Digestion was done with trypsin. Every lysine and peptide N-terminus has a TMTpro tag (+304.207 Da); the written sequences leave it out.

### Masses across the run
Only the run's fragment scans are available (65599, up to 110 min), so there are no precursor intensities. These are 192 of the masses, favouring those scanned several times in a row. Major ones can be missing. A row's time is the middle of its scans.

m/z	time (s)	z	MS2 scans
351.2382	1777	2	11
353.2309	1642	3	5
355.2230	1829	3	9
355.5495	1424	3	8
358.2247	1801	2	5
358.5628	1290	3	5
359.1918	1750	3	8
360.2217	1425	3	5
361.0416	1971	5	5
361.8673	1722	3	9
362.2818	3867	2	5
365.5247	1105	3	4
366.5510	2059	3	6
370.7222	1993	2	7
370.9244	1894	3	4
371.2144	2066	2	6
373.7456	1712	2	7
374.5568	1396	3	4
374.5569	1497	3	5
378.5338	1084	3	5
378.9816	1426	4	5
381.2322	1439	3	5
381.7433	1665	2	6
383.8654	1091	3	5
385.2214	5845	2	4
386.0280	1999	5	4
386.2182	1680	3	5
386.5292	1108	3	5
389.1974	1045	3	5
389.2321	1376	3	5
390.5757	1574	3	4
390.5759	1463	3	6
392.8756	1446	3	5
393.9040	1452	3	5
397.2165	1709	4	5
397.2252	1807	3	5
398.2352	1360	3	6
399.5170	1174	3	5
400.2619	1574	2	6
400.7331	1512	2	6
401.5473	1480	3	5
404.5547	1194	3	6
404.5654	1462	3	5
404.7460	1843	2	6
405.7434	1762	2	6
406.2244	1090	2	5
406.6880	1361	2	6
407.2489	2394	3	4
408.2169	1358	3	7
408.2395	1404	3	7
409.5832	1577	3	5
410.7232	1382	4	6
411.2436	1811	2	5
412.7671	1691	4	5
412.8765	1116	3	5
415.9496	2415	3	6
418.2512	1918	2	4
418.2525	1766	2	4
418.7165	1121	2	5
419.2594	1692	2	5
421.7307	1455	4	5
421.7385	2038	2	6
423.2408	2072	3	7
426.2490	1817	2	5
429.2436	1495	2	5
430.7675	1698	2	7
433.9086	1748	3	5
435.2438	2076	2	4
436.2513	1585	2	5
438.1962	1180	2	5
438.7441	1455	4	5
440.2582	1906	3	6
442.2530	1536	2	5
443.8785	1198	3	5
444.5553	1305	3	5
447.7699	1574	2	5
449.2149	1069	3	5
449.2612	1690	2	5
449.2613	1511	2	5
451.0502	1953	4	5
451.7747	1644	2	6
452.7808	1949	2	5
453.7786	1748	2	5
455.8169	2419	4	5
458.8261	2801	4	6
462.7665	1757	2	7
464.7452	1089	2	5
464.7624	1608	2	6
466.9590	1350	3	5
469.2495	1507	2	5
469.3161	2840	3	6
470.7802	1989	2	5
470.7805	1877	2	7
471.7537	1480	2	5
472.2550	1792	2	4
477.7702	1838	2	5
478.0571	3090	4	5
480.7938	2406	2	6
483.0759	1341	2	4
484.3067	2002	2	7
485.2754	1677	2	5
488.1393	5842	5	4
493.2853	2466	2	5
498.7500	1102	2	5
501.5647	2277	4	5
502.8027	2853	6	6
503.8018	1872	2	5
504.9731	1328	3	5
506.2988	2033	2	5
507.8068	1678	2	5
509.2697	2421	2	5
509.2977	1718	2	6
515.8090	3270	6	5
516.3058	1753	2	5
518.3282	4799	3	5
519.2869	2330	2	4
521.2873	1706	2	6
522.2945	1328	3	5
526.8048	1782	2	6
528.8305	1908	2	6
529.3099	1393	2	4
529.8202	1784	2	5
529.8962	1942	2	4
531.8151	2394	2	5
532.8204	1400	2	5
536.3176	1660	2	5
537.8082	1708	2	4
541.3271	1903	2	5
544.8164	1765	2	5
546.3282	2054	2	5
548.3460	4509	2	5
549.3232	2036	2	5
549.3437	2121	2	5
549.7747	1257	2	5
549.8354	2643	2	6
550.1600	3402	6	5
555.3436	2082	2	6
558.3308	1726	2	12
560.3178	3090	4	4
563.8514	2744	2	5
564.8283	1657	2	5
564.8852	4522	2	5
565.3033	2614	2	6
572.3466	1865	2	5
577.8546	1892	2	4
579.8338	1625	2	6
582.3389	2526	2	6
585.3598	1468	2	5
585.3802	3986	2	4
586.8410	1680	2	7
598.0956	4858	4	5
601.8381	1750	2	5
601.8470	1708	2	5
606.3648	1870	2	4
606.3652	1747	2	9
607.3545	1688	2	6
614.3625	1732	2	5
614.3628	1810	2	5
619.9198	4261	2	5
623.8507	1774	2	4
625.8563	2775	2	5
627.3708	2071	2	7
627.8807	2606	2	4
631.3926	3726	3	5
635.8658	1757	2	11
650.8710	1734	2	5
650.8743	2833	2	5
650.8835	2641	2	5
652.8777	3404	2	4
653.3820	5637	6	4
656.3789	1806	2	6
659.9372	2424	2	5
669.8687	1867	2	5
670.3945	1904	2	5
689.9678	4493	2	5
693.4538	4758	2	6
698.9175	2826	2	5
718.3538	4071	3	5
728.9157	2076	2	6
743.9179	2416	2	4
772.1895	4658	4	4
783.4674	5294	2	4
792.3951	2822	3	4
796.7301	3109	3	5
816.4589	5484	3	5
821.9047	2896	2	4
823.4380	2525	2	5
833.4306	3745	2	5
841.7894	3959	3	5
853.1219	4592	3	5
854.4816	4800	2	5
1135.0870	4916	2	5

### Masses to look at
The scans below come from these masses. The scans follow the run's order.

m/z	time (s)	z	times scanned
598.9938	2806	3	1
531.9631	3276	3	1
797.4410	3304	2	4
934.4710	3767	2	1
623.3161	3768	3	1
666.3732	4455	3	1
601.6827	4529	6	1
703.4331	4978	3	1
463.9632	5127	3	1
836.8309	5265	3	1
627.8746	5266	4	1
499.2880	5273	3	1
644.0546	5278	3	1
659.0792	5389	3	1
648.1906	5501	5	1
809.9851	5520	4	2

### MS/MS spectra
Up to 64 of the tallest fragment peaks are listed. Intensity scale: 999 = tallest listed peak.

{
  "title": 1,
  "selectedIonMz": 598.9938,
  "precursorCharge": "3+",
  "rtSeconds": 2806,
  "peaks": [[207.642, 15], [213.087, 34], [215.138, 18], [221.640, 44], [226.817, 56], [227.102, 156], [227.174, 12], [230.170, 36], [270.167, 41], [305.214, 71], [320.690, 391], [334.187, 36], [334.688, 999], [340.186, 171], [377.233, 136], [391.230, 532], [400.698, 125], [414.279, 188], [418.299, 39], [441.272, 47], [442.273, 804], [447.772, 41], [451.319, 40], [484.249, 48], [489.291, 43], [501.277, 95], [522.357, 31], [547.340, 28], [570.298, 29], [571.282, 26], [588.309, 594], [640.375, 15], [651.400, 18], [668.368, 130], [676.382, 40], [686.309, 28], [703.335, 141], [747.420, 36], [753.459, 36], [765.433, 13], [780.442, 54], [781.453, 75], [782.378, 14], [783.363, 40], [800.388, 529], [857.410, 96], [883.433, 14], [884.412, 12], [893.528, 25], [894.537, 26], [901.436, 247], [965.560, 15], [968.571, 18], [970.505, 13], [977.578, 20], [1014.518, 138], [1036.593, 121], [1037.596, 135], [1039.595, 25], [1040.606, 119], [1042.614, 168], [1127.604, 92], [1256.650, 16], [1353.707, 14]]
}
Match: HPELITPDSPTQR
Probability: 0.99
Competing matches: none
Fragment assignments:
501.28: y4
588.31: y5
703.34: y6
800.39: y7
400.70: y7(2+)
901.44: y8
1014.52: y9
1127.60: y10
1256.65: y11
1353.71: y12
442.27: b1
221.64: b1(2+)
270.17: b2(2+)
668.37: b3
334.69: b3(2+)
781.45: b4
391.23: b4(2+)
894.54: b5
447.77: b5(2+)
484.25: y4-NH3
570.30: y5-H2O
571.28: y5-NH3
686.31: y6-NH3
782.38: y7-H2O
783.36: y7-NH3
883.43: y8-H2O
884.41: y8-NH3
977.58: b6-H2O
489.29: b6-H2O(2+)
414.28: a1
640.38: a3
753.46: a4
213.09: PD internal
215.14: IT internal
227.10: PE internal
227.17: LI internal
340.19: PEL internal
305.21: intact tag

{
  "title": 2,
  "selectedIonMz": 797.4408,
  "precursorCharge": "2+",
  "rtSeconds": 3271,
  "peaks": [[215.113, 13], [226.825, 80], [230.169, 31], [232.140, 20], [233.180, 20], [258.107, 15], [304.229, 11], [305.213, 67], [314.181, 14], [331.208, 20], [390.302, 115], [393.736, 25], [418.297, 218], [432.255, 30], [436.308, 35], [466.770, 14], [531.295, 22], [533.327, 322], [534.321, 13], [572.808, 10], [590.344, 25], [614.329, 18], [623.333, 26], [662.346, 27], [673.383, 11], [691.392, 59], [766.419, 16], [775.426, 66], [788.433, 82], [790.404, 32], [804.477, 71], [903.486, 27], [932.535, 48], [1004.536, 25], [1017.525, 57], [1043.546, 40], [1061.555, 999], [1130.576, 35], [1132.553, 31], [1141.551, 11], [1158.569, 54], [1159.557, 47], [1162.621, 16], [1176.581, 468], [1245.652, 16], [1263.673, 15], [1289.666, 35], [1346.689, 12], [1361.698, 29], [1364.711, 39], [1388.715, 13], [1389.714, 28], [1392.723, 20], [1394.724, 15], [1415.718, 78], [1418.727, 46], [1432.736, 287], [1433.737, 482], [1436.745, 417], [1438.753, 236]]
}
Match: IN[+0.9840]GTLQETTVGR
Probability: 0.99
Competing matches: none
Fragment assignments:
232.14: y2
331.21: y3
432.26: y4
662.35: y6
790.40: y7
903.49: y8
1004.54: y9
1061.56: y10
1176.58: y11
418.30: b1
533.33: b2
590.34: b3
691.39: b4
804.48: b5
932.54: b6
1162.62: b8
1263.67: b9
215.11: y2-NH3
314.18: y3-NH3
1043.55: y10-H2O
1158.57: y11-H2O
1159.56: y11-NH3
673.38: b4-H2O
1245.65: b9-H2O
390.30: a1
788.43: prec-H2O(2+)
258.11: QE internal
305.21: intact tag

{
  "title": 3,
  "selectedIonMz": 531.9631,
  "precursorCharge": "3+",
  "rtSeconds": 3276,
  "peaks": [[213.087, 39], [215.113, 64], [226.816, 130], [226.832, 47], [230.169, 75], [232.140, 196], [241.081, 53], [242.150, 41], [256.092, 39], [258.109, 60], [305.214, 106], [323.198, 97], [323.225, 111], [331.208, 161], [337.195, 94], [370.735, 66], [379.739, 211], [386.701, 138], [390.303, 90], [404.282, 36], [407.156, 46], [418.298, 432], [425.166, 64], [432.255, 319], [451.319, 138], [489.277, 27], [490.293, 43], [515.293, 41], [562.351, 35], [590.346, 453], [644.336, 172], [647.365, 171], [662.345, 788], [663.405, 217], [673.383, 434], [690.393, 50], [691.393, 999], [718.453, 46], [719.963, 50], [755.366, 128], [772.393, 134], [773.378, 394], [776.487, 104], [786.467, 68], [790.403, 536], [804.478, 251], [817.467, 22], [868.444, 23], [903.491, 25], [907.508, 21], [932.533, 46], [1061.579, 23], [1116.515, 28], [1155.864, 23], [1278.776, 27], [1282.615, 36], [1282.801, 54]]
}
Same neutral mass as scan 2, in a different charge state and at about the same time. Shared peaks include scan 2's b5, b6, y2, y3, y4, y6, y7 and y8.
Match: IN[+0.9840]GTLQETTVGR
Probability: 0.95
Competing matches: none
Fragment assignments:
232.14: y2
331.21: y3
432.26: y4
662.35: y6
790.40: y7
903.49: y8
418.30: b1
590.35: b3
691.39: b4
804.48: b5
932.53: b6
1061.58: b7
215.11: y2-NH3
515.29: y5-H2O
644.34: y6-H2O
772.39: y7-H2O
773.38: y7-NH3
386.70: y7-H2O(2+)
673.38: b4-H2O
786.47: b5-H2O
390.30: a1
562.35: a3
776.49: a5
242.15: LQ internal
258.11: QE internal
305.21: intact tag

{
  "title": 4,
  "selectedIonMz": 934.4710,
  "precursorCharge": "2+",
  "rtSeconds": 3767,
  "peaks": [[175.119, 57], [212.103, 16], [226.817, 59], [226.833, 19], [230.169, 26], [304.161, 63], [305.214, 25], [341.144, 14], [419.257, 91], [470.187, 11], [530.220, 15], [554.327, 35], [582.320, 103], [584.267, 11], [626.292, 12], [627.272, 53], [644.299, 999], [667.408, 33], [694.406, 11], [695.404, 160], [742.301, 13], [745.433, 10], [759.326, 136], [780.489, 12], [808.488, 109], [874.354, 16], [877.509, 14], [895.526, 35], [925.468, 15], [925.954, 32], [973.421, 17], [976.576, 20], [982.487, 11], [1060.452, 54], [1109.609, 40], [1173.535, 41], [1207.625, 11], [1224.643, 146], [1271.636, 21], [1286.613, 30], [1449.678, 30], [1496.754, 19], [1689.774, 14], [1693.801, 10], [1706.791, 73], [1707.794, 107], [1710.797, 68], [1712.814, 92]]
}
Match: NYLISVDDPNEER
Probability: 0.99
Competing matches: none
Fragment assignments:
175.12: y1
304.16: y2
644.30: y5
759.33: y6
874.35: y7
973.42: y8
1060.45: y9
1173.54: y10
1286.61: y11
1449.68: y12
419.26: b1
582.32: b2
695.40: b3
808.49: b4
895.53: b5
1109.61: b7
1224.64: b8
530.22: y4-NH3
626.29: y5-H2O
627.27: y5-NH3
742.30: y6-NH3
877.51: b5-H2O
976.58: b6-H2O
1207.63: b8-NH3
554.33: a2
667.41: a3
780.49: a4
925.47: prec-H2O(2+)
925.95: prec-NH3(2+)
212.10: PN internal
341.14: PNE internal
470.19: PNEE internal
305.21: intact tag

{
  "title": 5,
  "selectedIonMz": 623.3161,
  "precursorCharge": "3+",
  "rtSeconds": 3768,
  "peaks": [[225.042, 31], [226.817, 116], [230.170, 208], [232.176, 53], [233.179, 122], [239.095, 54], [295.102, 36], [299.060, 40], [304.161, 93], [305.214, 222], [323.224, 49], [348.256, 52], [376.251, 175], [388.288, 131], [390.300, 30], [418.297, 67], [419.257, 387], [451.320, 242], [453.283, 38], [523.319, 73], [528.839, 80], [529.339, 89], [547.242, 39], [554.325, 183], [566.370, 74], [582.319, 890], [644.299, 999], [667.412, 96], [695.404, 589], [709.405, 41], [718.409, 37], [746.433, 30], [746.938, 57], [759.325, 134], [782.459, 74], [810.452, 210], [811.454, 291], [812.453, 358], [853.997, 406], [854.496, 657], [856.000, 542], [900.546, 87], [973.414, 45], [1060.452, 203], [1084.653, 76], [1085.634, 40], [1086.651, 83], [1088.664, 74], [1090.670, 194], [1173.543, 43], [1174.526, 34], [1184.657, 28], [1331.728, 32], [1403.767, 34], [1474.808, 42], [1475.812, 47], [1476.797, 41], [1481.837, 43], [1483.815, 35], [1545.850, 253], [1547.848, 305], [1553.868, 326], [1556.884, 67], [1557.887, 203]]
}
Same neutral mass as scan 4, at another charge and at about the same time. Recurring here: that scan's b2, b3, y2, y5, y6, y8, y9 and y10.
Match: NYLISVDDPNEER
Probability: 0.99
Competing matches: none
Fragment assignments:
304.16: y2
547.24: y4
644.30: y5
759.33: y6
973.41: y8
1060.45: y9
1173.54: y10
419.26: b1
582.32: b2
695.40: b3
554.33: a2
667.41: a3
305.21: intact tag

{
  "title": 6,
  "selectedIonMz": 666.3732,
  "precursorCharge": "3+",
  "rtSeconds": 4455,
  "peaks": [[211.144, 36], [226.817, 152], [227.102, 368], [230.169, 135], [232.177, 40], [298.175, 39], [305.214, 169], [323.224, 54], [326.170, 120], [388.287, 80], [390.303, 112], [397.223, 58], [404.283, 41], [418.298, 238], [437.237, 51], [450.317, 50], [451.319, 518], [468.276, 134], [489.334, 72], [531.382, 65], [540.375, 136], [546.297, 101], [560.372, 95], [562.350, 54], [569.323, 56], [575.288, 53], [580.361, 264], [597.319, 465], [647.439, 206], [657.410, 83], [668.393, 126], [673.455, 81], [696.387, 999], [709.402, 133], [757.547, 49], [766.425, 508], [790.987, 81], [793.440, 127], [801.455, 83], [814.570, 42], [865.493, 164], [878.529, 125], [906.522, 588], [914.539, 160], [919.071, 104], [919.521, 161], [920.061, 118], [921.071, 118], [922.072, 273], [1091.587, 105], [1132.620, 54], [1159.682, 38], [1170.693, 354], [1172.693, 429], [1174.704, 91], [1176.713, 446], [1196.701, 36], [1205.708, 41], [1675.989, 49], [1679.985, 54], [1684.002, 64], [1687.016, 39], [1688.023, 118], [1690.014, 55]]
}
Match: YEVPLPEVGEEK
Probability: 0.99
Competing matches: none
Fragment assignments:
451.32: y1
580.36: y2
709.40: y3
766.43: y4
865.49: y5
1091.59: y7
546.30: y7(2+)
468.28: b1
597.32: b2
696.39: b3
793.44: b4
906.52: b5
1132.62: b7
562.35: y2-H2O
569.32: a2
668.39: a3
878.53: a5
211.14: PL internal
227.10: PE internal
326.17: EVP internal
437.24: PLPE internal
305.21: intact tag
Probably co-isolated: IAALMDKPVK, 3+, precursor 666.76. Ions: b2 489.33, b3 560.37, y3 647.44, b4 673.46, b6 919.52

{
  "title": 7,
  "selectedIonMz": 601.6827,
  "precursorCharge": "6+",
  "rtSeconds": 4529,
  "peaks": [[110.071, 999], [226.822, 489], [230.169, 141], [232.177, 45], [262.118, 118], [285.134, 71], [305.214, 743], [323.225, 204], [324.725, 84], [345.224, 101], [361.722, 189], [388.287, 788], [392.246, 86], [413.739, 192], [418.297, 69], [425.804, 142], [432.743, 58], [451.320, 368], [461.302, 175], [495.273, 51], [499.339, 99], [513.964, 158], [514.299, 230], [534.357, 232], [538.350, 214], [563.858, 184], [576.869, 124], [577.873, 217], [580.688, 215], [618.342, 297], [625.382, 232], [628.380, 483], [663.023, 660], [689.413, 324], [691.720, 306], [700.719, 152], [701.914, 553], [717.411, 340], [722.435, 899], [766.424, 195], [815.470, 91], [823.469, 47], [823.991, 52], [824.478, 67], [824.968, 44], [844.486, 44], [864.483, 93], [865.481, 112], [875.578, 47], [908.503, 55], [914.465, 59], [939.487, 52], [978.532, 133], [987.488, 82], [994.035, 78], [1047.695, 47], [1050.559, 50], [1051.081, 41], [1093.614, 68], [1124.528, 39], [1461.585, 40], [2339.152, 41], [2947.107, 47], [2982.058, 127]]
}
Match: LKFEEFHFENGLLTHKPSSK
Probability: 0.99
Competing matches: none
Fragment assignments:
451.32: y1
538.35: y2
625.38: y3
722.44: y4
361.72: y4(2+)
577.87: y5(2+)
418.30: b1
425.80: b2(2+)
499.34: b3(2+)
563.86: b4(2+)
628.38: b5(2+)
701.91: b6(2+)
513.96: b7(3+)
908.50: b9(2+)
994.04: b11(2+)
663.02: b11(3+)
700.72: b12(3+)
1093.61: y14-NH3(2+)
285.13: FH internal
110.07: immonium H
305.21: intact tag
514.30: b7(3+) isotope

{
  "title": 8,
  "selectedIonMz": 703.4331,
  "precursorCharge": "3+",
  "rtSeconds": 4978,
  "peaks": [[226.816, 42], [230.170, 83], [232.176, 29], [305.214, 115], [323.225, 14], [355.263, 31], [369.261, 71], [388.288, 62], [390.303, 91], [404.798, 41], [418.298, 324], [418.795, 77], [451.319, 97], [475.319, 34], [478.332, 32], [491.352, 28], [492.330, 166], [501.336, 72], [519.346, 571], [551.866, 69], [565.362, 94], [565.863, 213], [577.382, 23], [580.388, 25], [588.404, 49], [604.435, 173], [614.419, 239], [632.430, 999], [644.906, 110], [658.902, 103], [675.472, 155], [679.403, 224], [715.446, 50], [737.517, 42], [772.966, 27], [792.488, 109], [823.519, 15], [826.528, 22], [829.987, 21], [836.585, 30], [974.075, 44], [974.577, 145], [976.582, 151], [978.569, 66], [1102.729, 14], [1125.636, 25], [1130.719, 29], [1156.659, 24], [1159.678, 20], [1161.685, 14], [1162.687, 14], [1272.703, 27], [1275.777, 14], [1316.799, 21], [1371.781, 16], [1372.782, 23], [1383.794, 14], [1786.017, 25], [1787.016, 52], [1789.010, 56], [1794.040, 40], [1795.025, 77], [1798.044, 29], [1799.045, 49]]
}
Match: KVFFWINNK
Probability: 0.99
Competing matches: none
Fragment assignments:
451.32: y1
565.36: y2
679.40: y3
792.49: y4
978.57: y5
1125.64: y6
1272.70: y7
1371.78: y8
737.52: b1
369.26: b1(2+)
836.59: b2
418.80: b2(2+)
492.33: b3(2+)
1130.72: b4
565.86: b4(2+)
1316.80: b5
658.90: b5(2+)
715.45: b6(2+)
1102.73: a4
305.21: intact tag
1372.78: y8 isotope

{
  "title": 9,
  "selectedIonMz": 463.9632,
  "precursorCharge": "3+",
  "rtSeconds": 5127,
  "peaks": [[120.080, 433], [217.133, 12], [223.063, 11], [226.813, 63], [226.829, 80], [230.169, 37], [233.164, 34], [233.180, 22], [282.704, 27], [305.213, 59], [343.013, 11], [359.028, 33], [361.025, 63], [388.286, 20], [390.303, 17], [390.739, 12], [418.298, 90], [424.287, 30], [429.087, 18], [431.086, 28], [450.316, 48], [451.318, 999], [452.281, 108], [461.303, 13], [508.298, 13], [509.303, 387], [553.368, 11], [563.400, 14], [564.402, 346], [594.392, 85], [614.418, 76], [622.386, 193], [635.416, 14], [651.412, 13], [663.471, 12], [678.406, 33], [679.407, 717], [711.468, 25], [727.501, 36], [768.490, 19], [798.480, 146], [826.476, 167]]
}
Match: FGLGFIK
Probability: 0.99
Competing matches: none
Fragment assignments:
451.32: y1
564.40: y2
282.70: y2(2+)
711.47: y3
768.49: y4
452.28: b1
509.30: b2
622.39: b3
679.41: b4
826.48: b5
424.29: a1
594.39: a3
651.41: a4
798.48: a5
120.08: immonium F
305.21: intact tag

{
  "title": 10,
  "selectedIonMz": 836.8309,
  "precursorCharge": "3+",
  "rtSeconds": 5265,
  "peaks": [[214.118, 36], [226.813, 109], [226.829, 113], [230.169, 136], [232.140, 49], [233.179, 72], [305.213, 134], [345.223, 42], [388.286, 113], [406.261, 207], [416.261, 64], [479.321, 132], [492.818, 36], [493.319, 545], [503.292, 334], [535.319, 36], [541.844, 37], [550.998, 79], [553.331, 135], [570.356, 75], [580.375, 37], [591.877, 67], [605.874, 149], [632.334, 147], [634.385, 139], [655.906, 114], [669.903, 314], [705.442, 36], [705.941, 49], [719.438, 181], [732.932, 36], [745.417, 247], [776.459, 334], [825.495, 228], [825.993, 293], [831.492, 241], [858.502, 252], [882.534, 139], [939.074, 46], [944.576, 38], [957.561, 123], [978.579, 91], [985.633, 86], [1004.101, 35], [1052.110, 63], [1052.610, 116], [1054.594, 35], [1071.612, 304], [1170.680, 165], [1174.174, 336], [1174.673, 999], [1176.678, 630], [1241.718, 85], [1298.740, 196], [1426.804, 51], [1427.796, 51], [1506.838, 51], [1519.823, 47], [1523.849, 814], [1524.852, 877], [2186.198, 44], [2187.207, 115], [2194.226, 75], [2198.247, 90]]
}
Match: TFKPQGAVNVILESALGR
Probability: 0.99
Competing matches: none
Fragment assignments:
232.14: y2
345.22: y3
416.26: y4
503.29: y5
632.33: y6
745.42: y7
858.50: y8
957.56: y9
1071.61: y10
1170.68: y11
1241.72: y12
1298.74: y13
1426.80: y14
1523.85: y15
978.58: y16(2+)
1052.11: y17(2+)
406.26: b1
553.33: b2
985.63: b3
493.32: b3(2+)
541.84: b4(2+)
605.87: b5(2+)
634.39: b6(2+)
669.90: b7(2+)
719.44: b8(2+)
776.46: b9(2+)
825.99: b10(2+)
882.53: b11(2+)
939.07: b12(2+)
1054.59: y10-NH3
535.32: b2-H2O
214.12: VN internal
580.38: FK internal
305.21: intact tag
1052.61: y17(2+) isotope
1427.80: y14 isotope
1524.85: y15 isotope

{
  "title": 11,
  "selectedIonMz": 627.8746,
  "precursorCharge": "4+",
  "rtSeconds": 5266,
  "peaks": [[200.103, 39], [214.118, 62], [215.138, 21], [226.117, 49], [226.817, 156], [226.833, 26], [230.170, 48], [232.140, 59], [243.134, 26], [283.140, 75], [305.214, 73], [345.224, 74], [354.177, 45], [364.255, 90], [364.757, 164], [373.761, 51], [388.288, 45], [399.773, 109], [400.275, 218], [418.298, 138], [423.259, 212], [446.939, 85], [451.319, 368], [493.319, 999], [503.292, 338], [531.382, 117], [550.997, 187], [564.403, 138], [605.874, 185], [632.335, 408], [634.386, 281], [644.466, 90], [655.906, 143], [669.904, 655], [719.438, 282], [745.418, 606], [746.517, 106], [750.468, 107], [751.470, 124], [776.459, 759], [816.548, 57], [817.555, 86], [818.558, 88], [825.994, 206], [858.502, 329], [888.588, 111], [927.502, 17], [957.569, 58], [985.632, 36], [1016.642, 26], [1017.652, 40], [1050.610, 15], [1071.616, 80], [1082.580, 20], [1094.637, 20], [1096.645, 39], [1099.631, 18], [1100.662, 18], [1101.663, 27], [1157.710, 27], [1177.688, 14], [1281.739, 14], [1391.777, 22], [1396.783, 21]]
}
The same neutral mass as scan 10, in a different charge state and at about the same time. The peaks in common include that scan's y2, y3, y5, y6, y7, y8, y9 and y10.
Match: TFKPQGAVNVILESALGR
Probability: 0.99
Competing matches: none
Fragment assignments:
232.14: y2
345.22: y3
503.29: y5
632.34: y6
745.42: y7
858.50: y8
957.57: y9
1071.62: y10
985.63: b3
493.32: b3(2+)
605.87: b5(2+)
634.39: b6(2+)
669.90: b7(2+)
719.44: b8(2+)
776.46: b9(2+)
825.99: b10(2+)
214.12: VN internal
215.14: LE-CO internal
226.12: PQ internal
243.13: LE internal
283.14: PQG internal
354.18: PQGA internal
305.21: intact tag

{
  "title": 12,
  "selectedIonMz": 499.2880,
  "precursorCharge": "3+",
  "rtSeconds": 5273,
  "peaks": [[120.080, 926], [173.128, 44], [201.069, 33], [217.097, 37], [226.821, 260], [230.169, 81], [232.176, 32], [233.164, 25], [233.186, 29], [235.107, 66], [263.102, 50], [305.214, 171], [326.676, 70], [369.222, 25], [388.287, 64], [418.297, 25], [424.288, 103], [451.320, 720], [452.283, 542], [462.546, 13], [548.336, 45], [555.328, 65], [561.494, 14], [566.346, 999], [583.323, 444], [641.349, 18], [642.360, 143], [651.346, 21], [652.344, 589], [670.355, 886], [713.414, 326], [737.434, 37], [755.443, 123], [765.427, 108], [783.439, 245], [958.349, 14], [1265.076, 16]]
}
Match: FMSLFDK
Probability: 0.99
Competing matches: none
Fragment assignments:
451.32: y1
566.35: y2
713.41: y3
452.28: b1
583.32: b2
670.36: b3
783.44: b4
548.34: y2-H2O
652.34: b3-H2O
765.43: b4-H2O
424.29: a1
555.33: a2
642.36: a3
755.44: a4
235.11: FD-CO internal
263.10: FD internal
120.08: immonium F
305.21: intact tag

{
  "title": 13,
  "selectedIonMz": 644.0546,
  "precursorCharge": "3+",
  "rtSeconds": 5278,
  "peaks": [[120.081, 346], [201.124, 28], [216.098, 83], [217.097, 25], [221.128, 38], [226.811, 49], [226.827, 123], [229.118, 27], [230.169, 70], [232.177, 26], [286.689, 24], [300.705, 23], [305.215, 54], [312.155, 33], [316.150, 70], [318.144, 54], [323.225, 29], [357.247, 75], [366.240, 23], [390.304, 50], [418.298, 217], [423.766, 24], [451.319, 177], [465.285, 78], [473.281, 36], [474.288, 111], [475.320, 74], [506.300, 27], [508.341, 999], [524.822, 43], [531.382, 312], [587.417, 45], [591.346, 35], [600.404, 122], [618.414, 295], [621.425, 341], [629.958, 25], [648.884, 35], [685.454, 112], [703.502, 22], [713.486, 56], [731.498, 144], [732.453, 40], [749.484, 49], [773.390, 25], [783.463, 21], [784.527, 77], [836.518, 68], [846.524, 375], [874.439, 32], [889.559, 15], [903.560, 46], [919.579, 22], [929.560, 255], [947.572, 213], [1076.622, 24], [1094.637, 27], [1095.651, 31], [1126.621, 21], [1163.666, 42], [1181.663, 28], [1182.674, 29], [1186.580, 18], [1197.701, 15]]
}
Match: LISLDTFSQLGK
Probability: 0.99
Competing matches: none
Fragment assignments:
451.32: y1
508.34: y2
621.43: y3
749.48: y4
836.52: y5
418.30: b1
531.38: b2
618.41: b3
731.50: b4
846.52: b5
947.57: b6
1094.64: b7
1181.66: b8
732.45: y4-NH3
600.40: b3-H2O
713.49: b4-H2O
929.56: b6-H2O
1076.62: b7-H2O
1163.67: b8-H2O
390.30: a1
703.50: a4
919.58: a6
201.12: IS internal
216.10: SQ internal
229.12: LD internal
316.15: SLD internal
120.08: immonium F
305.22: intact tag
1182.67: b8 isotope
Probably co-isolated: GLPLVLLTNYPSQTGQDLANR, 4+, precursor 644.36. Ions: y4 473.28, b2 475.32, b4 685.45, y7 773.39, b5 784.53, y8 874.44, y11 1186.58

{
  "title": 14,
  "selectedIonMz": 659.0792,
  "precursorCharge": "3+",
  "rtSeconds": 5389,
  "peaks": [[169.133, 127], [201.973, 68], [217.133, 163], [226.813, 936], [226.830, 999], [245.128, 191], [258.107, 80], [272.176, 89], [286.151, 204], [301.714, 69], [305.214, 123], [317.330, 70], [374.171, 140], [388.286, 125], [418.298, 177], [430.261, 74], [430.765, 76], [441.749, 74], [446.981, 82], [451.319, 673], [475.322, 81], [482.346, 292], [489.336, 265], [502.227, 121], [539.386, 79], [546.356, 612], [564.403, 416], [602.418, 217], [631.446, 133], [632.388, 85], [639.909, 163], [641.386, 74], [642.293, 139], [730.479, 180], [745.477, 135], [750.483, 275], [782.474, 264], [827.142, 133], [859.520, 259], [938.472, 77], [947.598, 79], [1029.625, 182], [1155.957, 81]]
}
Match: LALQELGPVWIK
Probability: 0.99
Competing matches: none
Fragment assignments:
451.32: y1
564.40: y2
750.48: y3
418.30: b1
489.34: b2
602.42: b3
730.48: b4
859.52: b5
1029.63: b7
305.21: intact tag

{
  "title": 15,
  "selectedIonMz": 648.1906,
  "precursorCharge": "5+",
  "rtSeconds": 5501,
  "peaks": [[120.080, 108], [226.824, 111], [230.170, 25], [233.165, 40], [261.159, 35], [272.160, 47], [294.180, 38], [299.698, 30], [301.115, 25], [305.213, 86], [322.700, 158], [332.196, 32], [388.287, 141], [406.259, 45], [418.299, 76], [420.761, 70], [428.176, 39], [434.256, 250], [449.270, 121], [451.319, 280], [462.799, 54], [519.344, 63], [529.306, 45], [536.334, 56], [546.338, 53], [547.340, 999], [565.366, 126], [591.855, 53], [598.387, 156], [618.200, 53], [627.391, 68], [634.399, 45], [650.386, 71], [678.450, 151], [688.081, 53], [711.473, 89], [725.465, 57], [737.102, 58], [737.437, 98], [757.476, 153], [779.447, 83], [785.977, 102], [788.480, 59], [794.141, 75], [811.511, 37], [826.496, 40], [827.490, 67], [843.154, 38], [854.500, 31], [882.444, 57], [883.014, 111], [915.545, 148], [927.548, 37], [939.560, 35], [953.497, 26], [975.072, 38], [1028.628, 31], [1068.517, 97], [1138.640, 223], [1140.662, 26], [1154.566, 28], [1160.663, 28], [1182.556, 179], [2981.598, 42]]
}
Match: ELPITGLFLAIGHKPNTDLFK
Probability: 0.99
Competing matches: none
Fragment assignments:
451.32: y1
598.39: y2
299.70: y2(2+)
711.47: y3
826.50: y4
927.55: y5
1138.64: y7
785.98: y8(2+)
854.50: y9(2+)
883.01: y10(2+)
939.56: y11(2+)
975.07: y12(2+)
650.39: y12(3+)
688.08: y13(3+)
737.10: y14(3+)
827.49: y17(3+)
434.26: b1
547.34: b2
757.48: b4
915.55: b6
1028.63: b7
406.26: a1
519.34: a2
233.17: LF-CO internal
261.16: LF internal
272.16: ITG internal
332.20: FLA internal
428.18: PNTD internal
627.39: GHK internal
120.08: immonium F
305.21: intact tag
737.44: y14(3+) isotope

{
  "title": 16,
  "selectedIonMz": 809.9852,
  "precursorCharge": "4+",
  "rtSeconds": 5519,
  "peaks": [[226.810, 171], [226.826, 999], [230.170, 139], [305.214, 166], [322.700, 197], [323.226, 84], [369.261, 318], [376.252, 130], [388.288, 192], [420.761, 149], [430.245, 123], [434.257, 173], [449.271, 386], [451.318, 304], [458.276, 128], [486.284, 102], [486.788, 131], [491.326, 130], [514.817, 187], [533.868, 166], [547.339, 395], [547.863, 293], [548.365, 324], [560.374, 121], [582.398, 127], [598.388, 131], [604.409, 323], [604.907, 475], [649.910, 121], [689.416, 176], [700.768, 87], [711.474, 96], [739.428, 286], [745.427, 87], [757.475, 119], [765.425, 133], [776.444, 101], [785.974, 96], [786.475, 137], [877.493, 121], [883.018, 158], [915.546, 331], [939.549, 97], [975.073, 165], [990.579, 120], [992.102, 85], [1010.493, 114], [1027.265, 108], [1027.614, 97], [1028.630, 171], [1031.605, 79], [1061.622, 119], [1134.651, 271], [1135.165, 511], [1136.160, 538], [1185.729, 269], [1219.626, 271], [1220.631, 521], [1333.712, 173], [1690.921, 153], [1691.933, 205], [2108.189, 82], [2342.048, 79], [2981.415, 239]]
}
The same neutral mass as scan 15, in a different charge state and at about the same time. The peaks in common include that scan's b7, y1, y2, y3, y8(2+), y10(2+), y11(2+) and y12(2+).
Match: ELPITGLFLAIGHKPNTDLFK
Probability: 0.99
Competing matches: none
Fragment assignments:
451.32: y1
598.39: y2
711.47: y3
785.97: y8(2+)
883.02: y10(2+)
939.55: y11(2+)
975.07: y12(2+)
1031.61: y13(2+)
434.26: b1
547.34: b2
757.48: b4
915.55: b6
1028.63: b7
305.21: intact tag
786.48: y8(2+) isotope

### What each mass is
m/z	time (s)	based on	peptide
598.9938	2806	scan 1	HPELITPDSPTQR
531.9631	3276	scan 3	IN[+0.9840]GTLQETTVGR
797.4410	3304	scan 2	IN[+0.9840]GTLQETTVGR
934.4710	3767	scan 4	NYLISVDDPNEER
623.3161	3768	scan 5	NYLISVDDPNEER
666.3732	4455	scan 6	YEVPLPEVGEEK
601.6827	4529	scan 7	LKFEEFHFENGLLTHKPSSK
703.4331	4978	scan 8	KVFFWINNK
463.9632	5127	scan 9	FGLGFIK
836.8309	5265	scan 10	TFKPQGAVNVILESALGR
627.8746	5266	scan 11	TFKPQGAVNVILESALGR
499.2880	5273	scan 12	FMSLFDK
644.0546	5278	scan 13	LISLDTFSQLGK
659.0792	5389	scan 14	LALQELGPVWIK
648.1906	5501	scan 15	ELPITGLFLAIGHKPNTDLFK
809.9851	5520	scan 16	ELPITGLFLAIGHKPNTDLFK